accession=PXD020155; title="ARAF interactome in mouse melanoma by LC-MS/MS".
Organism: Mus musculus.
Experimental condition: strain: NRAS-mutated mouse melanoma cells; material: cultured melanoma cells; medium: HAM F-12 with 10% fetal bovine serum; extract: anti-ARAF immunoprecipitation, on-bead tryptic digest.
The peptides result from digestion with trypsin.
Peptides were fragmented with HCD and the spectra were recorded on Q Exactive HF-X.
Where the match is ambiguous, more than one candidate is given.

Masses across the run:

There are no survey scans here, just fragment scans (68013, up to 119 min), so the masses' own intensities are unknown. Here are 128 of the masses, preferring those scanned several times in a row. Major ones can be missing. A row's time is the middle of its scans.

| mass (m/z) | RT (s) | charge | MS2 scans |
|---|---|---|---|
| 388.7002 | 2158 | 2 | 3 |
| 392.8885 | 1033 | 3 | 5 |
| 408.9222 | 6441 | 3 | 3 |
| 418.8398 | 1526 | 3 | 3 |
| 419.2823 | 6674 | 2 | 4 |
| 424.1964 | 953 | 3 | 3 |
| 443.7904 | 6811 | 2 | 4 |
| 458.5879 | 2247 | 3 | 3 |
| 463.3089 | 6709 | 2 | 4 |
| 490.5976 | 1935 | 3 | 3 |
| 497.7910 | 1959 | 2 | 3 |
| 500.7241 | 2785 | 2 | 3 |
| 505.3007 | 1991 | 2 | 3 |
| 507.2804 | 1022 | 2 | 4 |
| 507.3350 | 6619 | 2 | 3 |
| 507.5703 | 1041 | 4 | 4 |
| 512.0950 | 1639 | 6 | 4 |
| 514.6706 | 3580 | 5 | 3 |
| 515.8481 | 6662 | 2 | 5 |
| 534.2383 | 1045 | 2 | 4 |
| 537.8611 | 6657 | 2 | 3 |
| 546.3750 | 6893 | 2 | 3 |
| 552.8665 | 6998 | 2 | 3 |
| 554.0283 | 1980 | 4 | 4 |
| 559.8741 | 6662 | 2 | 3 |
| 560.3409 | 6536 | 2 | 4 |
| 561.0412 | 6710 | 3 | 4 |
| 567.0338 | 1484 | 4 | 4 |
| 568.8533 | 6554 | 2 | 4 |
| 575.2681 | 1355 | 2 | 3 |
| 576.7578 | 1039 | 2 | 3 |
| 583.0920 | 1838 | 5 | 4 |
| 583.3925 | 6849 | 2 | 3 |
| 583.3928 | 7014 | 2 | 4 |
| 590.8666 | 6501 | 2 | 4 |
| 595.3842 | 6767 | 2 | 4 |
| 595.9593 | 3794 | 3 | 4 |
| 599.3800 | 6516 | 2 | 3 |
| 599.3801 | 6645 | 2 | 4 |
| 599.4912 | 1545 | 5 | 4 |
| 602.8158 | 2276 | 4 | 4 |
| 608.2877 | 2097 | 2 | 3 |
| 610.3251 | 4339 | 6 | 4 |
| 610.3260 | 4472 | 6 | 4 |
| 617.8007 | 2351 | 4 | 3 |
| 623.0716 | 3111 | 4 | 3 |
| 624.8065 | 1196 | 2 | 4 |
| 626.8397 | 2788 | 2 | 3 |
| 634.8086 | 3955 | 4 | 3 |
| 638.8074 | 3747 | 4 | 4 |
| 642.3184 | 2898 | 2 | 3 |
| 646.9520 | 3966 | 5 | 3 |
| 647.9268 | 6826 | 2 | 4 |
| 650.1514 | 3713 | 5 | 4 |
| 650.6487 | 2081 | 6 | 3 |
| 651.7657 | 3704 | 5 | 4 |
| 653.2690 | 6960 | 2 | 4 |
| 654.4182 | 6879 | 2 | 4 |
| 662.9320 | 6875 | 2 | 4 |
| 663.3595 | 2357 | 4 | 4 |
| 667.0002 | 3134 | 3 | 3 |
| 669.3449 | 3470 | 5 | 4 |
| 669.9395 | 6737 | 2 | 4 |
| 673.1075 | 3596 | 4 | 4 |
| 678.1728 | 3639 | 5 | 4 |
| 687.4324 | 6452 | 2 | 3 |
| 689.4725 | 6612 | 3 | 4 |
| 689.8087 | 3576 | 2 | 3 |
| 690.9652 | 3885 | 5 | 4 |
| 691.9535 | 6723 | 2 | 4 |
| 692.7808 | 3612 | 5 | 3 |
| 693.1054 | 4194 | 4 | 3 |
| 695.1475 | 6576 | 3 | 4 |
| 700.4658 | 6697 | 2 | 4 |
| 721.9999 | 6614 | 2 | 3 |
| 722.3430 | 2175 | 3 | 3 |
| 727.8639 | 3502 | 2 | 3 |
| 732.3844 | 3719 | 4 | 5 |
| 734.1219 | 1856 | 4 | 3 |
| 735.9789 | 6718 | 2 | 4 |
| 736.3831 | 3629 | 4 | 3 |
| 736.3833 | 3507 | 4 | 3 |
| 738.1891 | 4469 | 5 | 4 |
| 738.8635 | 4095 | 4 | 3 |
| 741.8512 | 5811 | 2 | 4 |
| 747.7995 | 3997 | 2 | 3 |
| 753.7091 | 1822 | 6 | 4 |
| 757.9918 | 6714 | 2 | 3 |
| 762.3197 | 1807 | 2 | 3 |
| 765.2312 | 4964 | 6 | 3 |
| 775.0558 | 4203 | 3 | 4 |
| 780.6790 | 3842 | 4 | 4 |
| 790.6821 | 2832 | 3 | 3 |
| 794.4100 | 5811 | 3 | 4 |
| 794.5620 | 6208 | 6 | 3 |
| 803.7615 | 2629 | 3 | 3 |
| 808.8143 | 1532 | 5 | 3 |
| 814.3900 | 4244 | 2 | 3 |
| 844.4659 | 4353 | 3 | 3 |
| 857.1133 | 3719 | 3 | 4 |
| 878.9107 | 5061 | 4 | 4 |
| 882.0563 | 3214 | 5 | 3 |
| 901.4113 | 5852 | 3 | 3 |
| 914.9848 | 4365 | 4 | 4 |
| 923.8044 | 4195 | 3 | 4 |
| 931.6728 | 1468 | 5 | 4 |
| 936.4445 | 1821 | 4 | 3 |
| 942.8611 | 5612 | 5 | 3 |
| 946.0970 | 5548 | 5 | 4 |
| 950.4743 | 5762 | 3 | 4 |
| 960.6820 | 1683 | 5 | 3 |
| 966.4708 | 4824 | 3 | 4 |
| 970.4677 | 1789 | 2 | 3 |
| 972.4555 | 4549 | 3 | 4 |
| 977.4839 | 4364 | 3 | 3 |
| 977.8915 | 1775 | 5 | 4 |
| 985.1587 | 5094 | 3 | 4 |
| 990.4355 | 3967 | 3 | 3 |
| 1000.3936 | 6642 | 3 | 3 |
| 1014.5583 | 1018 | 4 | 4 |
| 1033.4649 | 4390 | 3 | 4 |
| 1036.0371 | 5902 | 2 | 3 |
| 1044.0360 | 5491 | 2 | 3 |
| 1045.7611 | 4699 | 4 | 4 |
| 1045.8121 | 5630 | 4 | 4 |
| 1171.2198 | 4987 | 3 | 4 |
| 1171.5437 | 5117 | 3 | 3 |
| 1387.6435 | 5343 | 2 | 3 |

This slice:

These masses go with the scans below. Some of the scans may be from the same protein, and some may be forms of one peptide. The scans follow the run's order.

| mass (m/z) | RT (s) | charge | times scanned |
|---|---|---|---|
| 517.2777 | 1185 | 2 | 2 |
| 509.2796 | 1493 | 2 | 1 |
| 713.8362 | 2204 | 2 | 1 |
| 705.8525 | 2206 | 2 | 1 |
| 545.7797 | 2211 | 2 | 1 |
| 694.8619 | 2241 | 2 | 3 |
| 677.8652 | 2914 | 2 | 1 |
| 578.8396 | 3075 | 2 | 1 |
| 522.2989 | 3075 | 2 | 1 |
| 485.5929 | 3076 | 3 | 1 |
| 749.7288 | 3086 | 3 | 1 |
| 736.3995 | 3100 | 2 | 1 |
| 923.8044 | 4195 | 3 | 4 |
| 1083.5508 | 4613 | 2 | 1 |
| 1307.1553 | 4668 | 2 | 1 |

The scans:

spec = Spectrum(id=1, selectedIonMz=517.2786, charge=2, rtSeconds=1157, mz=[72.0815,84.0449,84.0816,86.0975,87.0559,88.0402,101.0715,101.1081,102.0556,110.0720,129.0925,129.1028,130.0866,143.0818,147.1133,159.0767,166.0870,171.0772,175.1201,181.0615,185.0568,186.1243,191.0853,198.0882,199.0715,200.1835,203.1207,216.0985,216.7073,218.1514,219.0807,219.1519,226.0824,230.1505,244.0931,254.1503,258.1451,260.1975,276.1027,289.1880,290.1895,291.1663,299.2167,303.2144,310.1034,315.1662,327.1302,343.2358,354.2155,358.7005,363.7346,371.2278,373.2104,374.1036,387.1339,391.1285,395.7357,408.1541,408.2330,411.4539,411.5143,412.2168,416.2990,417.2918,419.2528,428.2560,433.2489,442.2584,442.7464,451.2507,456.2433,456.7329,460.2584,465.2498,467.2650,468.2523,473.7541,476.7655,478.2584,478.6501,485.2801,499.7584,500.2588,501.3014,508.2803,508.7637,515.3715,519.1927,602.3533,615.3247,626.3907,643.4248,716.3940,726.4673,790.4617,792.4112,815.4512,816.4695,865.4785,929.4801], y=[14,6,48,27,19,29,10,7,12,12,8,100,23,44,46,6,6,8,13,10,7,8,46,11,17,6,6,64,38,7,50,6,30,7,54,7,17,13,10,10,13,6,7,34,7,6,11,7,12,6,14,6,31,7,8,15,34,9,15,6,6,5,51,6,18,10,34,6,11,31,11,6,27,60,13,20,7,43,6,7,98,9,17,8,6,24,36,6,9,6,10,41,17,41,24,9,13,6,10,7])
Matched peaks:
  147.1133 y1 +K
  303.2144 y2 +R
  416.2990 y3 +L
  515.3715 y4 +V
  643.4248 y5 +Q
  790.4617 y6 +M(ox)
  395.7357 y6 2+
  460.2584 y7 2+ +E
  244.0931 b2 +NE
  391.1285 b3 +M(ox)
  519.1927 b4 +Q
  129.1028 y1-H2O
  130.0866 y1-NH3
  726.4673 y6-CH4SO
  363.7346 y6-CH4SO 2+
  428.2560 y7-CH4SO 2+
  451.2507 y7-H2O 2+
  226.0824 b2-H2O
  327.1302 b3-CH4SO
  374.1036 b3-NH3
  87.0559 a1
  216.0985 a2
  485.2801 precursor-CH4SO 2+
  508.7637 precursor-NH3 2+
  72.0815 imm. V
  84.0449 imm. E-H2O
  84.0816 imm. K-NH3
  86.0975 imm. L/I
  101.0715 imm. Q
  101.1081 imm. K
  102.0556 imm. E
Likeliest peptide: NEM(ox)QVLRK, probability 99%
Protein: Serine/threonine-protein kinase A-Raf (Araf, P04627)

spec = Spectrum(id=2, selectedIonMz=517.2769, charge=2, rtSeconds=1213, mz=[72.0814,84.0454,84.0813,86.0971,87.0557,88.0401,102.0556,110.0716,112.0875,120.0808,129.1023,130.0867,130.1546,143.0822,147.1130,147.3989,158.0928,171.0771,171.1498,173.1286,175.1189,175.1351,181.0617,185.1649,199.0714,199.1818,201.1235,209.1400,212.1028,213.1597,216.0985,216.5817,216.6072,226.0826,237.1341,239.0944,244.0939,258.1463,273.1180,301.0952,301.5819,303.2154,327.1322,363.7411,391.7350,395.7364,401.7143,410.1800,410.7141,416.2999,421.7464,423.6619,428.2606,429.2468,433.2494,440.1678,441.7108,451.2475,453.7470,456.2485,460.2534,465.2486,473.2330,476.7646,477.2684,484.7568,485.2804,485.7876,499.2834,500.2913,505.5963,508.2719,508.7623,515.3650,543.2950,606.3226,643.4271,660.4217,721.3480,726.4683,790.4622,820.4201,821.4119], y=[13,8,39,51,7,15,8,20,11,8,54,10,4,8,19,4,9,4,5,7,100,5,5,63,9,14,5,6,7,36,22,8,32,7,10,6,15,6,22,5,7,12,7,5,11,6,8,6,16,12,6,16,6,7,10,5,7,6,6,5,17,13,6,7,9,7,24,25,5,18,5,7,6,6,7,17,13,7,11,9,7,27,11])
Same precursor as scan 1. Shared peaks include scan 1's y1, y2, y3, y4, y5, y6, y6 2+ and y7 2+.
Matched peaks:
  147.1130 y1 +K
  303.2154 y2 +R
  416.2999 y3 +L
  515.3650 y4 +V
  643.4271 y5 +Q
  790.4622 y6 +M(ox)
  395.7364 y6 2+
  460.2534 y7 2+ +E
  244.0939 b2 +NE
  129.1023 y1-H2O
  130.0867 y1-NH3
  726.4683 y6-CH4SO
  428.2606 y7-CH4SO 2+
  451.2475 y7-H2O 2+
  226.0826 b2-H2O
  327.1322 b3-CH4SO
  87.0557 a1
  216.0985 a2
  485.2804 precursor-CH4SO 2+
  508.2719 precursor-H2O 2+
  508.7623 precursor-NH3 2+
  72.0814 imm. V
  84.0454 imm. E-H2O
  84.0813 imm. K-NH3
  86.0971 imm. L/I
  102.0556 imm. E
  112.0875 imm. R-NH3
Likeliest peptide: NEM(ox)QVLRK, probability 99%
Protein: Serine/threonine-protein kinase A-Raf (Araf, P04627)

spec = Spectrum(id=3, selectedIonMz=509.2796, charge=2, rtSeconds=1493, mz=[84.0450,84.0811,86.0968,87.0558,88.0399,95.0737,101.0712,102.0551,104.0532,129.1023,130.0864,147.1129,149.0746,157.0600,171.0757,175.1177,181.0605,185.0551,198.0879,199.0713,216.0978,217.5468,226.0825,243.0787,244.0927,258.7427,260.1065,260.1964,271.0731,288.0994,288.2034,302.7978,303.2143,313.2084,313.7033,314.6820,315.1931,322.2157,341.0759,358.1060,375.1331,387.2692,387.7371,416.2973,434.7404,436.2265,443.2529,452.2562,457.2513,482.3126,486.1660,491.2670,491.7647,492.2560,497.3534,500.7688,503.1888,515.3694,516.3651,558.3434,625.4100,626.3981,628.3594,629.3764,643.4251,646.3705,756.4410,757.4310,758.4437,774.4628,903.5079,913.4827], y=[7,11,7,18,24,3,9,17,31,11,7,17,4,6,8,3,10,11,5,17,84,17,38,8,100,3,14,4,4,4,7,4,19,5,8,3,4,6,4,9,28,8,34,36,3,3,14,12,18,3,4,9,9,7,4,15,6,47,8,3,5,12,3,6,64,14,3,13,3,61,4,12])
Relative to scan 2, the neutral mass is about 15.99 Da lighter. Recurring here: scan 2's b2, y1, y2, y3, y4 and y5. Shifted by that mass, divided by the ion's charge: scan 2's y6 to 774.4628, y6 2+ to 387.7371, y7 2+ to 452.2562.
Matched peaks:
  147.1129 y1 +K
  303.2143 y2 +R
  416.2973 y3 +L
  515.3694 y4 +V
  643.4251 y5 +Q
  322.2157 y5 2+
  774.4628 y6 +M
  387.7371 y6 2+
  903.5079 y7 +E
  452.2562 y7 2+
  244.0927 b2 +NE
  375.1331 b3 +M
  503.1888 b4 +Q
  436.2265 b7 2+ +VLR
  129.1023 y1-H2O
  130.0864 y1-NH3
  497.3534 y4-H2O
  626.3981 y5-NH3
  313.7033 y5-NH3 2+
  443.2529 y7-H2O 2+
  226.0825 b2-H2O
  358.1060 b3-NH3
  486.1660 b4-NH3
  87.0558 a1
  216.0978 a2
  500.7688 precursor-NH3 2+
  260.1065 internal MQ
  84.0450 imm. E-H2O
  84.0811 imm. K-NH3
  86.0968 imm. L/I
  101.0712 imm. Q
  102.0551 imm. E
  104.0532 imm. M
Likeliest peptide: NEMQVLRK, probability 99%
Protein: Serine/threonine-protein kinase A-Raf (Araf, P04627)

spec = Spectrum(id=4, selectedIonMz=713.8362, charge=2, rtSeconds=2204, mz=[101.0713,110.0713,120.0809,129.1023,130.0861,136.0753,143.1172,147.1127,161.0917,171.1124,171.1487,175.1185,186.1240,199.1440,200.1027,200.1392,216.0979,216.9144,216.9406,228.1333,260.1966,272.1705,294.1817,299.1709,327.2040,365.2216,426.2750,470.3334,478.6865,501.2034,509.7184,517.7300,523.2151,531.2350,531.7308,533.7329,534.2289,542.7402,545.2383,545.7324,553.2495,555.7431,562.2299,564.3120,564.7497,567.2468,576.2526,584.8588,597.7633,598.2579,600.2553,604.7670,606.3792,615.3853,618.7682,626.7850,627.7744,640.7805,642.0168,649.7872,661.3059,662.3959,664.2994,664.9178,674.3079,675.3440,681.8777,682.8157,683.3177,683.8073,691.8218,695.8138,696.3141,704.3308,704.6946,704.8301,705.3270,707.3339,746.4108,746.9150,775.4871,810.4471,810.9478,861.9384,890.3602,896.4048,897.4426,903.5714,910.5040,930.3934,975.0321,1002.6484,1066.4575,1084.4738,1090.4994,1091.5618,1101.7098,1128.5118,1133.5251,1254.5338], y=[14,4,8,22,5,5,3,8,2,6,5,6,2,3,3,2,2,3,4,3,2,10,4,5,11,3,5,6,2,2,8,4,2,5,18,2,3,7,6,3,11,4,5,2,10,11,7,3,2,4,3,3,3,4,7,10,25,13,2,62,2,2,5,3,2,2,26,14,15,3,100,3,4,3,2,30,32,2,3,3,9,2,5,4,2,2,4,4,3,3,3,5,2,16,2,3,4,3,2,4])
Matched peaks:
  147.1127 y1 +K
  294.1817 y2 +F
  365.2216 y3 +A
  564.3120 y5 +AQ
  930.3934 y8 +AE(ca)Q
  1128.5118 y10 +PT
  564.7497 y10 2+
  664.2994 y12 2+ +AQ
  171.1124 b2 +VA
  299.1709 b3 +Q
  129.1023 y1-H2O
  130.0861 y1-NH3
  675.3440 y6-NH3
  555.7431 y10-H2O 2+
  143.1172 a2
  704.8301 precursor-H2O 2+
  705.3270 precursor-NH3 2+
  101.0713 imm. Q
  120.0809 imm. F
Likeliest peptide: VAQPTAEQAQAFK with a calcium ion in place of two protons (+37.947 Da); the site is not settled, probability 75%
Protein: Serine/threonine-protein kinase A-Raf (Araf, P04627), if the peptide is right

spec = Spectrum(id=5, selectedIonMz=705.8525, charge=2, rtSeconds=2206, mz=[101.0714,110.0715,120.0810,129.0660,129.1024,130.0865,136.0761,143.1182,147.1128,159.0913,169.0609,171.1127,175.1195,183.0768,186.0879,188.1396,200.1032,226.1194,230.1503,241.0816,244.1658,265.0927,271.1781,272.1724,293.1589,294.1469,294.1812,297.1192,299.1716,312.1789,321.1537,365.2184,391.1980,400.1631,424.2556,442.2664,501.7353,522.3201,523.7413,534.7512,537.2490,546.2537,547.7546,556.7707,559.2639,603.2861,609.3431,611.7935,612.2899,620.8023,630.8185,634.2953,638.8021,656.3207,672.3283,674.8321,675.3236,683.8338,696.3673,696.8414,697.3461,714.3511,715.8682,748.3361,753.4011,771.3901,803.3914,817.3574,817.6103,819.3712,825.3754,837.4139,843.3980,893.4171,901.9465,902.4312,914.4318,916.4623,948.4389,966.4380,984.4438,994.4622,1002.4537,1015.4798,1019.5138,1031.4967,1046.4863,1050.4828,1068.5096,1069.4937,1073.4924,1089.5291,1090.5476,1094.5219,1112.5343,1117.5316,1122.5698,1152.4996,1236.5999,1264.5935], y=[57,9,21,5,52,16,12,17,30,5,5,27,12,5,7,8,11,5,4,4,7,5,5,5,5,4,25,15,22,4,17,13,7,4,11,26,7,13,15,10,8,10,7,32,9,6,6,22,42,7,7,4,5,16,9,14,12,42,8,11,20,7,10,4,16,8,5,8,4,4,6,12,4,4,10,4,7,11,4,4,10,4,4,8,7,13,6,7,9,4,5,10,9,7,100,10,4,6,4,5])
Matched peaks:
  147.1128 y1 +K
  294.1812 y2 +F
  365.2184 y3 +A
  843.3980 y7
  914.4318 y8 +A
  1015.4798 y9 +T
  1112.5343 y10 +P
  556.7707 y10 2+
  620.8023 y11 2+ +Q
  656.3207 y12 2+ +A
  171.1127 b2 +VA
  299.1716 b3 +Q
  1046.4863 b10
  1117.5316 b11 +A
  1264.5935 b12 +F
  129.1024 y1-H2O
  130.0865 y1-NH3
  1094.5219 y10-H2O
  611.7935 y11-H2O 2+
  612.2899 y11-NH3 2+
  143.1182 a2
  271.1781 a3
  1089.5291 a11
  1236.5999 a12
  696.8414 precursor-H2O 2+
  697.3461 precursor-NH3 2+
  200.1032 internal AQ
  226.1194 internal QP
  101.0714 imm. Q
  120.0810 imm. F
Likeliest peptide: VAQPTAEQAQAFK with a sodium ion in place of a proton (+21.982 Da) (unlocalised), probability 90%
Protein: Serine/threonine-protein kinase A-Raf (Araf, P04627)

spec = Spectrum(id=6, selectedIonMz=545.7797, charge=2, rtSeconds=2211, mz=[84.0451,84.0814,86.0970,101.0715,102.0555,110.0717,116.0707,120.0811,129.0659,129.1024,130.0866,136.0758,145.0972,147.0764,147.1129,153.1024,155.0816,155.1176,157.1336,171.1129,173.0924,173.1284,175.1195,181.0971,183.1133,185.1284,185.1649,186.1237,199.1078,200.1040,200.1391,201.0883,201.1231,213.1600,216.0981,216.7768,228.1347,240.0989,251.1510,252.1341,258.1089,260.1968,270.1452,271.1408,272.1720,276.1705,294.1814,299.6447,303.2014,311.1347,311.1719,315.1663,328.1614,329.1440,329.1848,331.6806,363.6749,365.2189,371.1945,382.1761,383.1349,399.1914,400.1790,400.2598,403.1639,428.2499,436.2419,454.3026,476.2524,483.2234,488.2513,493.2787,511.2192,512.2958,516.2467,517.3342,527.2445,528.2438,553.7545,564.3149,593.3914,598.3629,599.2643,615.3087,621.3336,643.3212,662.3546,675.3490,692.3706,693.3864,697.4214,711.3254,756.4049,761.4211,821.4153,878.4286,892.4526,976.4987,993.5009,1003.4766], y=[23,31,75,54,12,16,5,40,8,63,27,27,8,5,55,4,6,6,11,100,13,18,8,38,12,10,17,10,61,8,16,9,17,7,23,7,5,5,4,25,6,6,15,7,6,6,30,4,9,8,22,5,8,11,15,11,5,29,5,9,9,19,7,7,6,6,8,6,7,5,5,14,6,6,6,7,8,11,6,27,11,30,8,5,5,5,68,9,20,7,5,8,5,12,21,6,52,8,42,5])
Compared with scan 5, the neutral mass is about 320.15 Da lighter. Recurring here: scan 5's y1, y2 and y3.
Matched peaks:
  147.1129 y1 +K
  294.1814 y2 +F
  365.2189 y3 +A
  493.2787 y4 +Q
  564.3149 y5 +A
  692.3706 y6 +Q
  821.4153 y7 +E
  892.4526 y8 +A
  993.5009 y9 +T
  199.1078 b2 +PT
  270.1452 b3 +A
  399.1914 b4 +E
  527.2445 b5 +Q
  129.1024 y1-H2O
  130.0866 y1-NH3
  276.1705 y2-H2O
  476.2524 y4-NH3
  675.3490 y6-NH3
  488.2513 y9-H2O 2+
  181.0971 b2-H2O
  252.1341 b3-H2O
  171.1129 a2
  371.1945 a4
  271.1408 internal AQA
  311.1347 internal AEQ-H2O
  328.1614 internal QAQ
  329.1440 internal AEQ
  84.0451 imm. E-H2O
  84.0814 imm. K-NH3
  101.0715 imm. Q
  102.0555 imm. E
  120.0811 imm. F
Likeliest peptide: PTAEQAQAFK, probability 99%
Protein: Serine/threonine-protein kinase A-Raf (Araf, P04627)

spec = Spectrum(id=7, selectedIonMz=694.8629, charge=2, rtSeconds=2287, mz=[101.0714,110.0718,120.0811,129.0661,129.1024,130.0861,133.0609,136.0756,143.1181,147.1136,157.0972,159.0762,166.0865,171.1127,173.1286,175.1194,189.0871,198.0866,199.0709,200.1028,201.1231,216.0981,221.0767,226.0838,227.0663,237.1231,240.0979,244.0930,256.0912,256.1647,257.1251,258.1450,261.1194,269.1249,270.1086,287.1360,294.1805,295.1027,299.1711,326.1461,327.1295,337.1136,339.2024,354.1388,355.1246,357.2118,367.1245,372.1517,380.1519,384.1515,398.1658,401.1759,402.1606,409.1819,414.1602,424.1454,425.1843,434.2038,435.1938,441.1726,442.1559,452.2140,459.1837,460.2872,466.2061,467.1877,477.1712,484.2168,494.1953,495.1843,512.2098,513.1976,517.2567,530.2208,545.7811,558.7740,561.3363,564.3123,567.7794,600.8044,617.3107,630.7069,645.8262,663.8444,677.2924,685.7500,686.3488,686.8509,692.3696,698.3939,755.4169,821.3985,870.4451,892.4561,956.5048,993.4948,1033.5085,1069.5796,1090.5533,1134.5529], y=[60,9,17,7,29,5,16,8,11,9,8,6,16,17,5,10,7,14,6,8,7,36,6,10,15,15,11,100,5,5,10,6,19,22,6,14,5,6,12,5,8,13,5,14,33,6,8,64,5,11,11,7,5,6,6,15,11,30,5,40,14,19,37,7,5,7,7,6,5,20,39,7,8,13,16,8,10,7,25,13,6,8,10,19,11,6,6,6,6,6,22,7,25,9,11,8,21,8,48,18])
Relative to scan 5, the neutral mass is about 21.98 Da lighter. Recurring here: that scan's b2, b3, y1 and y2. Moved by the same mass, divided by the ion's charge: that scan's y8 to 892.4561, y9 to 993.4948, y10 to 1090.5533, y10 2+ to 545.7811.
Matched peaks:
  147.1136 y1 +K
  294.1805 y2 +F
  564.3123 y5 +AQA
  692.3696 y6 +Q
  892.4561 y8 +AE
  993.4948 y9 +T
  1090.5533 y10 +P
  545.7811 y10 2+
  171.1127 b2 +VA
  299.1711 b3 +Q
  129.1024 y1-H2O
  130.0861 y1-NH3
  600.8044 y11-H2O 2+
  143.1181 a2
  686.3488 precursor-NH3 2+
  101.0714 imm. Q
  120.0811 imm. F
  686.8509 precursor-NH3 2+ isotope
Likeliest peptide: VAQPTAEQAQAFK, probability 90%
Protein: Serine/threonine-protein kinase A-Raf (Araf, P04627)

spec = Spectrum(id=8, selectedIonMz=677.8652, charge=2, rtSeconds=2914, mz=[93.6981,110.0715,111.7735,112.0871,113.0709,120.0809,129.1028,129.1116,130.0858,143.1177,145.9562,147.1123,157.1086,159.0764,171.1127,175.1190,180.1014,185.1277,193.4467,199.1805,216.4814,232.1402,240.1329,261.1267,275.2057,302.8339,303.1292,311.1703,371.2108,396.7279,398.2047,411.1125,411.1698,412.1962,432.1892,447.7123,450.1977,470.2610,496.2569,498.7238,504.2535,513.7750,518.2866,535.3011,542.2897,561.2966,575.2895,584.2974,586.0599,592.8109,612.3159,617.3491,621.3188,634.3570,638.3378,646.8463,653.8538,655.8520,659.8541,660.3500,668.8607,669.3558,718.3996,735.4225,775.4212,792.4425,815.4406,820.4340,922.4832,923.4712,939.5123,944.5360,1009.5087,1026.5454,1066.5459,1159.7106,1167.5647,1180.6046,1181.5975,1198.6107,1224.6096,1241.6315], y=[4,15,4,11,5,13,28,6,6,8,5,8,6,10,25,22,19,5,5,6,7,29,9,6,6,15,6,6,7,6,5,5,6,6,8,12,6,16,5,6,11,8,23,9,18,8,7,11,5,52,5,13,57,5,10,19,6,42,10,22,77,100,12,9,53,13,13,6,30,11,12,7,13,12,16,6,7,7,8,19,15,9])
Matched peaks:
  175.1190 y1 +R
  232.1402 y2 +G
  535.3011 y4 +FR
  735.4225 y6 +TV
  792.4425 y7 +G
  396.7279 y7 2+
  939.5123 y8 +F
  470.2610 y8 2+
  1026.5454 y9 +S
  513.7750 y9 2+
  542.2897 y10 2+ +G
  592.8109 y11 2+ +T
  1241.6315 y12 +G
  621.3188 y12 2+
  171.1127 b2 +IG
  1180.6046 b12
  157.1086 y1-H2O
  371.2108 y3-NH3
  518.2866 y4-NH3
  617.3491 y5-NH3
  718.3996 y6-NH3
  775.4212 y7-NH3
  922.4832 y8-NH3
  1009.5087 y9-NH3
  1066.5459 y10-NH3
  584.2974 y11-NH3 2+
  1224.6096 y12-NH3
  612.3159 y12-H2O 2+
  311.1703 b4-H2O
  398.2047 b5-H2O
  143.1177 a2
  668.8607 precursor-H2O 2+
  669.3558 precursor-NH3 2+
  159.0764 internal GT
  303.1292 internal GTGS
  112.0871 imm. R-NH3
  120.0809 imm. F
  129.1116 imm. R
  1181.5975 b12 isotope
Likeliest peptide: IGTGSFGTVFRGR, probability 99%
Protein: Serine/threonine-protein kinase A-Raf (Araf, P04627)

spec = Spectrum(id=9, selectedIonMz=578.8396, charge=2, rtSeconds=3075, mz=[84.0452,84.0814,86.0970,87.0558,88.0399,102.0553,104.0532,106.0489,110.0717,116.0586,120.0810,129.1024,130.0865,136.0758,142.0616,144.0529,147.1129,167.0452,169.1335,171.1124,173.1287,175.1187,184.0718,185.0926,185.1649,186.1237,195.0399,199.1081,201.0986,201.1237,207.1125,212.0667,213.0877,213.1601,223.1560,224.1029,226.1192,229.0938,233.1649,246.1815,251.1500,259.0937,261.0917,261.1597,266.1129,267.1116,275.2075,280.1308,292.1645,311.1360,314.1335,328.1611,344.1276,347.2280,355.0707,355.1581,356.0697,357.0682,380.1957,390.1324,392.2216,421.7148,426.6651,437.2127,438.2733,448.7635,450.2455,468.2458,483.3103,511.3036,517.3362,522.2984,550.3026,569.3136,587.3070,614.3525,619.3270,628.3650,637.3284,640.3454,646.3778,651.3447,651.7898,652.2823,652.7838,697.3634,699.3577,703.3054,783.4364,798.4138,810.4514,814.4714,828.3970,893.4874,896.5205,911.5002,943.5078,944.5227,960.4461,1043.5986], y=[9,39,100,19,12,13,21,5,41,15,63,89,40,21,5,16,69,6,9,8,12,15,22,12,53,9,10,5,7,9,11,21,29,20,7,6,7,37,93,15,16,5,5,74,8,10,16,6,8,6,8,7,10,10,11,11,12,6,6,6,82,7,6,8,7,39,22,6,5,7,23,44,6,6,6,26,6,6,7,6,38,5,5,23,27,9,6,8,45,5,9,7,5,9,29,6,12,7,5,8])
Matched peaks:
  147.1129 y1 +K
  246.1815 y2 +V
  347.2280 y3 +T
  517.3362 y5 +GL
  646.3778 y6 +E
  783.4364 y7 +H
  392.2216 y7 2+
  896.5205 y8 +L
  448.7635 y8 2+
  1043.5986 y9 +F
  522.2984 y9 2+
  261.1597 b2 +IF
  511.3036 b4 +LH
  640.3454 b5 +E
  697.3634 b6 +G
  810.4514 b7 +L
  911.5002 b8 +T
  129.1024 y1-H2O
  130.0865 y1-NH3
  628.3650 y6-H2O
  893.4874 b8-H2O
  233.1649 a2
  483.3103 a4
  171.1124 internal GL
  173.1287 internal TV-CO
  201.1237 internal TV
  223.1560 internal LH-CO
  251.1500 internal LH
  380.1957 internal LHE
  437.2127 internal LHEG
  84.0452 imm. E-H2O
  84.0814 imm. K-NH3
  86.0970 imm. L/I
  102.0553 imm. E
  110.0717 imm. H
  120.0810 imm. F
Likeliest peptide: IFLHEGLTVK, probability 99%
Protein: Serine/threonine-protein kinase A-Raf (Araf, P04627) (or a close relative)

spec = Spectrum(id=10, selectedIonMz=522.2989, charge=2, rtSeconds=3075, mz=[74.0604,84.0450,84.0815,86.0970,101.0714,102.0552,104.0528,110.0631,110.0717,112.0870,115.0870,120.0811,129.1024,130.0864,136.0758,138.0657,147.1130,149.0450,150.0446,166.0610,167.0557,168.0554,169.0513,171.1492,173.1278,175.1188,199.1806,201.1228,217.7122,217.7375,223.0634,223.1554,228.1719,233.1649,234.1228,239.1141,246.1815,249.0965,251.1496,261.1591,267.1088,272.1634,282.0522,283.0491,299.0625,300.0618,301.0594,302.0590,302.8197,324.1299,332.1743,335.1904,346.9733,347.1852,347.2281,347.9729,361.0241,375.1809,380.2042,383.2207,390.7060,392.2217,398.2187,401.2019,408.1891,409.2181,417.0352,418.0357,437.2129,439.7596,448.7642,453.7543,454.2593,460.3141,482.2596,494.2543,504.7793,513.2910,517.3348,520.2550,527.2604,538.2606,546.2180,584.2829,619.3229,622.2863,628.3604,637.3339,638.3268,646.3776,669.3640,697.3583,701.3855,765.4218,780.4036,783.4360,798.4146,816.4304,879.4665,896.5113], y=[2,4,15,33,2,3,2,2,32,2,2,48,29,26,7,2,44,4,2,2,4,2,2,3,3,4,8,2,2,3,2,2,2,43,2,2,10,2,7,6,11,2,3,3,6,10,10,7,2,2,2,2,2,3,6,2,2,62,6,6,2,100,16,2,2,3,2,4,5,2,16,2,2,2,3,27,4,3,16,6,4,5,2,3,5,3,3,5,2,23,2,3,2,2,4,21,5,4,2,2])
Against scan 9, this peptide measures about 113.08 Da lighter. Shared peaks include that scan's y1, y2, y3, y5, y6, y7, y7 2+ and y8 2+. Shifted by that mass: that scan's b4 to 398.2187 (b3 here), b5 to 527.2604 (b4 here), b6 to 584.2829 (b5 here), b8 to 798.4146 (b7 here).
Matched peaks:
  147.1130 y1 +K
  246.1815 y2 +V
  347.2281 y3 +T
  460.3141 y4 +L
  517.3348 y5 +G
  646.3776 y6 +E
  783.4360 y7 +H
  392.2217 y7 2+
  448.7642 y8 2+ +L
  261.1591 b2 +FL
  398.2187 b3 +H
  527.2604 b4 +E
  584.2829 b5 +G
  798.4146 b7 +LT
  129.1024 y1-H2O
  130.0864 y1-NH3
  228.1719 y2-H2O
  628.3604 y6-H2O
  765.4218 y7-H2O
  383.2207 y7-H2O 2+
  439.7596 y8-H2O 2+
  380.2042 b3-H2O
  780.4036 b7-H2O
  390.7060 b7-H2O 2+
  879.4665 b8-H2O
  233.1649 a2
  513.2910 precursor-H2O 2+
  173.1278 internal TV-CO
  201.1228 internal TV
  223.1554 internal LH-CO
  239.1141 internal HE-CO
  249.0965 internal HE-H2O
  251.1496 internal LH
  267.1088 internal HE
  324.1299 internal HEG
  401.2019 internal EGLT
  437.2129 internal LHEG
  74.0604 imm. T
  84.0450 imm. E-H2O
  84.0815 imm. K-NH3
  86.0970 imm. L/I
  102.0552 imm. E
  110.0717 imm. H
  120.0811 imm. F
Likeliest peptide: FLHEGLTVK, probability 99%
Protein: Serine/threonine-protein kinase A-Raf (Araf, P04627) (or a close relative)

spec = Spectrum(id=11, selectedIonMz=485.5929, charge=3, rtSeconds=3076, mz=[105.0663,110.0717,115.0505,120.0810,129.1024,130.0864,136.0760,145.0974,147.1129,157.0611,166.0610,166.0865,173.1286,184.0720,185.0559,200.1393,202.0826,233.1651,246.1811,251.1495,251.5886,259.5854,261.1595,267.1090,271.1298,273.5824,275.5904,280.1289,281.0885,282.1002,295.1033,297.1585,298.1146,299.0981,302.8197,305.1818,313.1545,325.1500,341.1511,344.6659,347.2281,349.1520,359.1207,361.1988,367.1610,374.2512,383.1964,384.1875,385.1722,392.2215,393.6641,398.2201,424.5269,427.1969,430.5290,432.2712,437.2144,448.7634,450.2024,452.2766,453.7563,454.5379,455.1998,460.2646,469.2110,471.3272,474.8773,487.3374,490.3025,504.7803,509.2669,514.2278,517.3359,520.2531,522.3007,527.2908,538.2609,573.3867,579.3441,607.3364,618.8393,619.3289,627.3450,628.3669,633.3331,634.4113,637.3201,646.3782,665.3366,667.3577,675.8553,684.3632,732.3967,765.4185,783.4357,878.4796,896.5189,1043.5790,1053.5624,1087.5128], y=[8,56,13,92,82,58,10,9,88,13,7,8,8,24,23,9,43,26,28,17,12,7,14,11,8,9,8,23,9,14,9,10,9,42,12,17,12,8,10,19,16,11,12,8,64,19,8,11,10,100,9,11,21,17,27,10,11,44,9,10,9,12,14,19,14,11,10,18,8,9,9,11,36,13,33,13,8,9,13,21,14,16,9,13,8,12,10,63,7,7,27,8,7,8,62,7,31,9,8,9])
Compared with scan 9, this peptide measures about 298.09 Da heavier. Recurring here: that scan's y5, y6, y7, y7 2+, y8, y8 2+, y9 and y9 2+.
Matched peaks:
  147.1129 y1 +K
  246.1811 y2 +V
  347.2281 y3 +T
  517.3359 y5 +GL
  646.3782 y6 +E
  783.4357 y7 +H
  392.2215 y7 2+
  896.5189 y8 +L
  448.7634 y8 2+
  1043.5790 y9 +F
  522.3007 y9 2+
  627.3450 y11 2+ +N(-nh3)I
  684.3632 y12 2+ +N
  202.0826 b2 +SN
  299.0981 b3 +N(-nh3)
  129.1024 y1-H2O
  130.0864 y1-NH3
  628.3669 y6-H2O
  765.4185 y7-H2O
  618.8393 y11-NH3 2+
  675.8553 y12-NH3 2+
  184.0720 b2-H2O
  185.0559 b2-NH3
  281.0885 b3-H2O
  233.1651 internal IF-CO
  251.1495 internal LH
  261.1595 internal IF
  267.1090 internal HE
  325.1500 internal NN(-nh3)I
  398.2201 internal FLH
  437.2144 internal LHEG
  110.0717 imm. H
  120.0810 imm. F
Likeliest peptide: SNN(-nh3)IFLHEGLTVK, probability 75%
Protein: Serine/threonine-protein kinase A-Raf (Araf, P04627) (or a close relative), if the peptide is right

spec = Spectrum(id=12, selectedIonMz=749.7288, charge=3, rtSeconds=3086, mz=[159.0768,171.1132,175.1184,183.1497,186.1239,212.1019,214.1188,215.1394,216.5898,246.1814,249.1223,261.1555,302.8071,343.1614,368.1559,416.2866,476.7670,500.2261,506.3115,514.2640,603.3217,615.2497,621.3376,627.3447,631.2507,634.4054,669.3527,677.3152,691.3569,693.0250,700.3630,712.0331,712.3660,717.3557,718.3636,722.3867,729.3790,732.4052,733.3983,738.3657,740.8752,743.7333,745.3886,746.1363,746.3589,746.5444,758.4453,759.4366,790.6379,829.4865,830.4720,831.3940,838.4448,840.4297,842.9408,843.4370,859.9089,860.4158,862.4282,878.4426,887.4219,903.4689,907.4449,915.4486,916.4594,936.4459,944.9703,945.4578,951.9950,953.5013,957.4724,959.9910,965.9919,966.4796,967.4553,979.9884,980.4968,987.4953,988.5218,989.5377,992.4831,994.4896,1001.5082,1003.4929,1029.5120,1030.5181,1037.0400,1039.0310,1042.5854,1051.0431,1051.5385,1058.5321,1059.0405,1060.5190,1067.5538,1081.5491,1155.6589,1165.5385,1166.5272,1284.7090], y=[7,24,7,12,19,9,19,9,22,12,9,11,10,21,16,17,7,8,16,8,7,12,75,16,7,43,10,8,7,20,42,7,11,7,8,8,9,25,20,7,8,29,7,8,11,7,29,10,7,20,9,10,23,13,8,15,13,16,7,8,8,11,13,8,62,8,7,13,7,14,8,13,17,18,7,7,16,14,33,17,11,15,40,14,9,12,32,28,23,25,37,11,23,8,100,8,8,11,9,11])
Relative to scan 8, the neutral mass is about 892.45 Da heavier. Recurring here: scan 8's b2. Moved by the same mass, divided by the ion's charge: scan 8's y1 to 1067.5538 (y9 here), y7 2+ to 842.9408 (y15 2+ here), y9 2+ to 959.9910 (y17 2+ here), y10 2+ to 988.5218 (y18 2+ here), y11 2+ to 1039.0310 (y19 2+ here).
Matched peaks:
  246.1814 y2 +VK
  416.2866 y4 +VA
  1067.5538 y9
  842.9408 y15 2+
  959.9910 y17 2+ +SF
  988.5218 y18 2+ +G
  1039.0310 y19 2+ +T
  693.0250 y19 3+
  712.0331 y20 3+ +G
  171.1132 b2 +IG
  916.4594 b17 2+
  965.9919 b18 2+ +V
  1001.5082 b19 2+ +A
  1051.0431 b20 2+ +V
  979.9884 y18-NH3 2+
  1030.5181 y19-NH3 2+
  1058.5321 y20-H2O 2+
  1059.0405 y20-NH3 2+
  907.4449 b17-H2O 2+
  957.4724 b18-NH3 2+
  992.4831 b19-H2O 2+
  743.7333 precursor-H2O 3+
  343.1614 internal GDVA
  712.3660 y20 3+ isotope
  843.4370 y15 2+ isotope
  1051.5385 b20 2+ isotope
Likeliest peptide: IGTGSFGTVFRGRWHGDVAVK, probability 90%
Protein: Serine/threonine-protein kinase A-Raf (Araf, P04627)

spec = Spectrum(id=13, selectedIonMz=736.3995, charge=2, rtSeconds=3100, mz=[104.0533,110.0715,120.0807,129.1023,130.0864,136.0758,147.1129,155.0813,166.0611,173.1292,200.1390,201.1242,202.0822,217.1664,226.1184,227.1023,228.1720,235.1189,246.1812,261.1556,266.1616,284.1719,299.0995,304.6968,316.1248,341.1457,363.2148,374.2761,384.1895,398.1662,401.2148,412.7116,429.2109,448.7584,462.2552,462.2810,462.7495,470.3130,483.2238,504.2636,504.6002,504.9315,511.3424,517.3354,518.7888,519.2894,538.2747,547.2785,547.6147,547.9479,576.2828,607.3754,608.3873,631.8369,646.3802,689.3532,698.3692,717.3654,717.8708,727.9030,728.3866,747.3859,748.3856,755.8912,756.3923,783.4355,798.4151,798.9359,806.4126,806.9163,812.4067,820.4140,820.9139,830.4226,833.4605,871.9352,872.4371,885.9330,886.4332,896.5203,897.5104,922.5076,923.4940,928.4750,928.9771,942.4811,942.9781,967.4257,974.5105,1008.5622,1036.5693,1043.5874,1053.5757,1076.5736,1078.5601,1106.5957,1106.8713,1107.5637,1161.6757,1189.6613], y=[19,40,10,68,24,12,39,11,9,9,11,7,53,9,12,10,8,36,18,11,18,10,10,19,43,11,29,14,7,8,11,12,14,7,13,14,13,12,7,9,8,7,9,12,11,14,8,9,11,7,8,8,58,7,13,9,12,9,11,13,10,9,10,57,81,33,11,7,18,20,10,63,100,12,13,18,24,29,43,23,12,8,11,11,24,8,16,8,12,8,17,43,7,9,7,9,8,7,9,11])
Against scan 9, the neutral mass is about 315.12 Da heavier. The peaks in common include scan 9's y1, y2, y5, y6, y7, y8 and y9. Shifted by that mass: scan 9's b2 to 576.2828 (b5 here).
Matched peaks:
  147.1129 y1 +K
  246.1812 y2 +V
  517.3354 y5 +GLT
  646.3802 y6 +E
  783.4355 y7 +H
  896.5203 y8 +L
  1043.5874 y9 +F
  202.0822 b2 +SN
  316.1248 b3 +N
  429.2109 b4 +I
  576.2828 b5 +F
  129.1023 y1-H2O
  130.0864 y1-NH3
  228.1720 y2-H2O
  299.0995 b3-NH3
  1107.5637 b10-H2O
  401.2148 a4
  110.0715 imm. H
  120.0807 imm. F
Likeliest peptide: SNNIFLHEGLTVK, probability 99%
Protein: Serine/threonine-protein kinase A-Raf (Araf, P04627) (or a close relative)

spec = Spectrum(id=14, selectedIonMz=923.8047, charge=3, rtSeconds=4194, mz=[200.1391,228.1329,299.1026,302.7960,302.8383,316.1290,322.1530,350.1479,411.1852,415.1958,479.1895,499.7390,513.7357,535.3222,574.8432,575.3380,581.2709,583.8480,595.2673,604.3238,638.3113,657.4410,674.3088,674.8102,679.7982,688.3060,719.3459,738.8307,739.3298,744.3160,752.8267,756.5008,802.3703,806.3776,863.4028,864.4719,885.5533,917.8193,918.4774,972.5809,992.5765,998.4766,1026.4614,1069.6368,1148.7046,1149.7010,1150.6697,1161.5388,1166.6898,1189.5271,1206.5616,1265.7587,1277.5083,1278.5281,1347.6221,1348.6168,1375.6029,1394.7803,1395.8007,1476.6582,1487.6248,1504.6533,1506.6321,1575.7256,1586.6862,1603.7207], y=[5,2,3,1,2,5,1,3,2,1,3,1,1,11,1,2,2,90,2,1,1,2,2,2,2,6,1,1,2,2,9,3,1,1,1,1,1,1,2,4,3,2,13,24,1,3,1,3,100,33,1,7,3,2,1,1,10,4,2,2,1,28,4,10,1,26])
Matched peaks:
  657.4410 y5
  756.5008 y6 +V
  885.5533 y7 +E
  972.5809 y8 +S
  1069.6368 y9 +P
  535.3222 y9 2+
  1166.6898 y10 +P
  583.8480 y10 2+
  1265.7587 y11 +V
  228.1329 b2 +NL
  604.3238 b5 +GYR
  719.3459 b6 +D
  806.3776 b7 +S
  863.4028 b8 +G
  1026.4614 b9 +Y
  513.7357 b9 2+
  1189.5271 b10 +Y
  595.2673 b10 2+
  1375.6029 b11 +W
  688.3060 b11 2+
  1504.6533 b12 +E
  752.8267 b12 2+
  1603.7207 b13 +V
  802.3703 b13 2+
  574.8432 y10-H2O 2+
  575.3380 y10-NH3 2+
  679.7982 b11-NH3 2+
  1487.6248 b12-NH3
  744.3160 b12-NH3 2+
  1586.6862 b13-NH3
  200.1391 a2
  1161.5388 a10
  1476.6582 a12
  1575.7256 a13
  316.1290 internal WE
  322.1530 internal YW-CO
  350.1479 internal YW
  411.1852 internal PPSE
  415.1958 internal WEV
  479.1895 internal YWE
  638.3113 internal PPSEVQ
Likeliest peptide: NLGYRDSGYYWEVPPSEVQLLKR, probability 99%
Protein: Serine/threonine-protein kinase A-Raf (Araf, P04627)

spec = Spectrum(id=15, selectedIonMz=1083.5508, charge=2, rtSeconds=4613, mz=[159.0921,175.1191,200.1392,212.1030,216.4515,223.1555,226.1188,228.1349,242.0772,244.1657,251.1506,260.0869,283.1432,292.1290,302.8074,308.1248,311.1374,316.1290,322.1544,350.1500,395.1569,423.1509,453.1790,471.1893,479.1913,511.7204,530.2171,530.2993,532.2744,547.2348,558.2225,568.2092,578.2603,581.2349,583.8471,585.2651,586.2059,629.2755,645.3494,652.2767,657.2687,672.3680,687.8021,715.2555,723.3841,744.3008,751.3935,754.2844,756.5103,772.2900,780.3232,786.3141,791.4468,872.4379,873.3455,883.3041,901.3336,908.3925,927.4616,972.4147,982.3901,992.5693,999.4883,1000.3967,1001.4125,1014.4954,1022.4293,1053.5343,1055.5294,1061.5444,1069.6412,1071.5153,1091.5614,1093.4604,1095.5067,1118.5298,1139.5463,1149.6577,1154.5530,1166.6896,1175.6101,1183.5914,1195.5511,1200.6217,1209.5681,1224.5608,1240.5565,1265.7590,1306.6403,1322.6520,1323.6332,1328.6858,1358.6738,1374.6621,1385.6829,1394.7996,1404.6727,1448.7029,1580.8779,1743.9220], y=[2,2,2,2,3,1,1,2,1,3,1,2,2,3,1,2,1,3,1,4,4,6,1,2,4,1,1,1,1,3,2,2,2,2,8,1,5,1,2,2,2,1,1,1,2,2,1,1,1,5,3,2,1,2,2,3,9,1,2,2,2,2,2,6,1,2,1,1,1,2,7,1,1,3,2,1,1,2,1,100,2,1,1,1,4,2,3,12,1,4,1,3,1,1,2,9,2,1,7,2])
Against scan 14, this peptide measures about 603.31 Da lighter. Recurring here: scan 14's y6, y9, y10, y10 2+ and y11. Shifted by that mass: that scan's b9 to 423.1509 (b4 here), b11 to 772.2900 (b6 here), b12 to 901.3336 (b7 here), b13 to 1000.3967 (b8 here).
Matched peaks:
  175.1191 y1 +R
  756.5103 y6
  1069.6412 y9 +PSE
  1166.6896 y10 +P
  583.8471 y10 2+
  1265.7590 y11 +V
  1394.7996 y12 +E
  1580.8779 y13 +W
  1743.9220 y14 +Y
  260.0869 b3 +DSG
  423.1509 b4 +Y
  586.2059 b5 +Y
  772.2900 b6 +W
  901.3336 b7 +E
  1000.3967 b8 +V
  1149.6577 y10-NH3
  242.0772 b3-H2O
  568.2092 b5-H2O
  754.2844 b6-H2O
  982.3901 b8-H2O
  395.1569 a4
  558.2225 a5
  744.3008 a6
  873.3455 a7
  972.4147 a8
  200.1392 internal VQ-CO
  228.1349 internal VQ
  308.1248 internal SGY
  316.1290 internal WE
  322.1544 internal YW-CO
  350.1500 internal YW
  471.1893 internal SGYY
  479.1913 internal YWE
  578.2603 internal YWEV
  159.0921 imm. W
Likeliest peptide: DSGYYWEVPPSEVQLLKR, probability 99%
Protein: Serine/threonine-protein kinase A-Raf (Araf, P04627)

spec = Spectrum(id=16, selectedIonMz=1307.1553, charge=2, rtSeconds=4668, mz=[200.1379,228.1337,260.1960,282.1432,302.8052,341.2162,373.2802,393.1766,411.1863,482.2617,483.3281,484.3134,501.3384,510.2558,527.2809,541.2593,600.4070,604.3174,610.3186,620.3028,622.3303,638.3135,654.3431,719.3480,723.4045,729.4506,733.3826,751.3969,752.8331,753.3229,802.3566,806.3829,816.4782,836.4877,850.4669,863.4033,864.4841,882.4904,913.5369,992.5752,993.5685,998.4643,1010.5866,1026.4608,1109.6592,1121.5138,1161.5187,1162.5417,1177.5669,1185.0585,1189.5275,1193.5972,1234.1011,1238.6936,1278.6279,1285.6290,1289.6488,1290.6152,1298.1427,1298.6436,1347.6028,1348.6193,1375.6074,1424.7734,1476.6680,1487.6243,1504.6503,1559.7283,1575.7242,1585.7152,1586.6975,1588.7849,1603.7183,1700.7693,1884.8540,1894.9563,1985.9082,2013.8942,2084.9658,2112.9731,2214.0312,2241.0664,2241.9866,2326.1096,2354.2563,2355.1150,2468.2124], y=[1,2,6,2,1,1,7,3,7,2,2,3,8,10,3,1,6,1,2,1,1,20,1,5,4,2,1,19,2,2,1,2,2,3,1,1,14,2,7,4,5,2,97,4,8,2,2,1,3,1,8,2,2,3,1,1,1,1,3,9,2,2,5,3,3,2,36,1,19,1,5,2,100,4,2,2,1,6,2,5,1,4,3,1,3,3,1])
Against scan 14, the neutral mass is about 156.10 Da lighter. Recurring here: that scan's b8, b9, b10, b11, b12, b12 2+, b13 and b13 2+. Shifted by that mass: that scan's y5 to 501.3384 (y4 here), y6 to 600.4070 (y5 here), y7 to 729.4506 (y6 here), y8 to 816.4782 (y7 here), y9 to 913.5369 (y8 here).
Matched peaks:
  260.1960 y2 +LK
  373.2802 y3 +L
  501.3384 y4 +Q
  600.4070 y5 +V
  729.4506 y6 +E
  816.4782 y7 +S
  913.5369 y8 +P
  1010.5866 y9 +P
  1109.6592 y10 +V
  1238.6936 y11 +E
  1424.7734 y12 +W
  1894.9563 y16
  1193.5972 y20 2+
  228.1337 b2 +NL
  604.3174 b5 +GYR
  719.3480 b6 +D
  806.3829 b7 +S
  863.4033 b8 +G
  1026.4608 b9 +Y
  1189.5275 b10 +Y
  1375.6074 b11 +W
  1504.6503 b12 +E
  752.8331 b12 2+
  1603.7183 b13 +V
  802.3566 b13 2+
  1700.7693 b14 +P
  1884.8540 b16 +PS
  2013.8942 b17 +E
  2112.9731 b18 +V
  1177.5669 b20 2+ +QL
  1234.1011 b21 2+ +L
  483.3281 y4-H2O
  484.3134 y4-NH3
  992.5752 y9-H2O
  993.5685 y9-NH3
  1487.6243 b12-NH3
  1585.7152 b13-H2O
  1586.6975 b13-NH3
  200.1379 a2
  998.4643 a9
  1347.6028 a11
  1575.7242 a13
  1985.9082 a17
  2084.9658 a18
  1298.1427 precursor-H2O 2+
  1298.6436 precursor-NH3 2+
  282.1432 internal PPS
  341.2162 internal VQL
  411.1863 internal PPSE
  510.2558 internal PPSEV
  541.2593 internal PSEVQ
  638.3135 internal PPSEVQ
  654.3431 internal PSEVQL
Likeliest peptide: NLGYRDSGYYWEVPPSEVQLLK, probability 99%
Protein: Serine/threonine-protein kinase A-Raf (Araf, P04627)

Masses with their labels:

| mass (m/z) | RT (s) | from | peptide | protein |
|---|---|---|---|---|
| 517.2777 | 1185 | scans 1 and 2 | NEM(ox)QVLRK | Araf |
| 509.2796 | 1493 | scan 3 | NEMQVLRK | Araf |
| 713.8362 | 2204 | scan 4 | VAQPTAEQAQAFK with a calcium ion in place of two protons (+37.947 Da); the site is not settled (uncertain) | Araf, if the peptide is right |
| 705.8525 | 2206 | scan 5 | VAQPTAEQAQAFK with a sodium ion in place of a proton (+21.982 Da) (unlocalised) | Araf |
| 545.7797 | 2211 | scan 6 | PTAEQAQAFK | Araf |
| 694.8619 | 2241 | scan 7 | VAQPTAEQAQAFK | Araf |
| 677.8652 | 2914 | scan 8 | IGTGSFGTVFRGR | Araf |
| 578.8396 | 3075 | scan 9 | IFLHEGLTVK | Araf (or a close relative) |
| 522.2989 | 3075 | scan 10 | FLHEGLTVK | Araf (or a close relative) |
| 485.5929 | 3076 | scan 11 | SNN(-nh3)IFLHEGLTVK (uncertain) | Araf (or a close relative), if the peptide is right |
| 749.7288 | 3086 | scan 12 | IGTGSFGTVFRGRWHGDVAVK | Araf |
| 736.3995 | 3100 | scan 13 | SNNIFLHEGLTVK | Araf (or a close relative) |
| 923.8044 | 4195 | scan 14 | NLGYRDSGYYWEVPPSEVQLLKR | Araf |
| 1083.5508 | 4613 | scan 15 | DSGYYWEVPPSEVQLLKR | Araf |
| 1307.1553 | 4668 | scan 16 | NLGYRDSGYYWEVPPSEVQLLK | Araf |

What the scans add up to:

- Scans 1, 2, 3, 5, 6, 7, 8, 9, 10, 12, 13, 14, 15 and 16: 11 peptides of Serine/threonine-protein kinase A-Raf (Araf, P04627). These scans cover residues 291-334, 338-358 and 430-442 of its 604 residues. 3 of the peptides could also come from a close relative. Scans 4 and 11 may belong here too.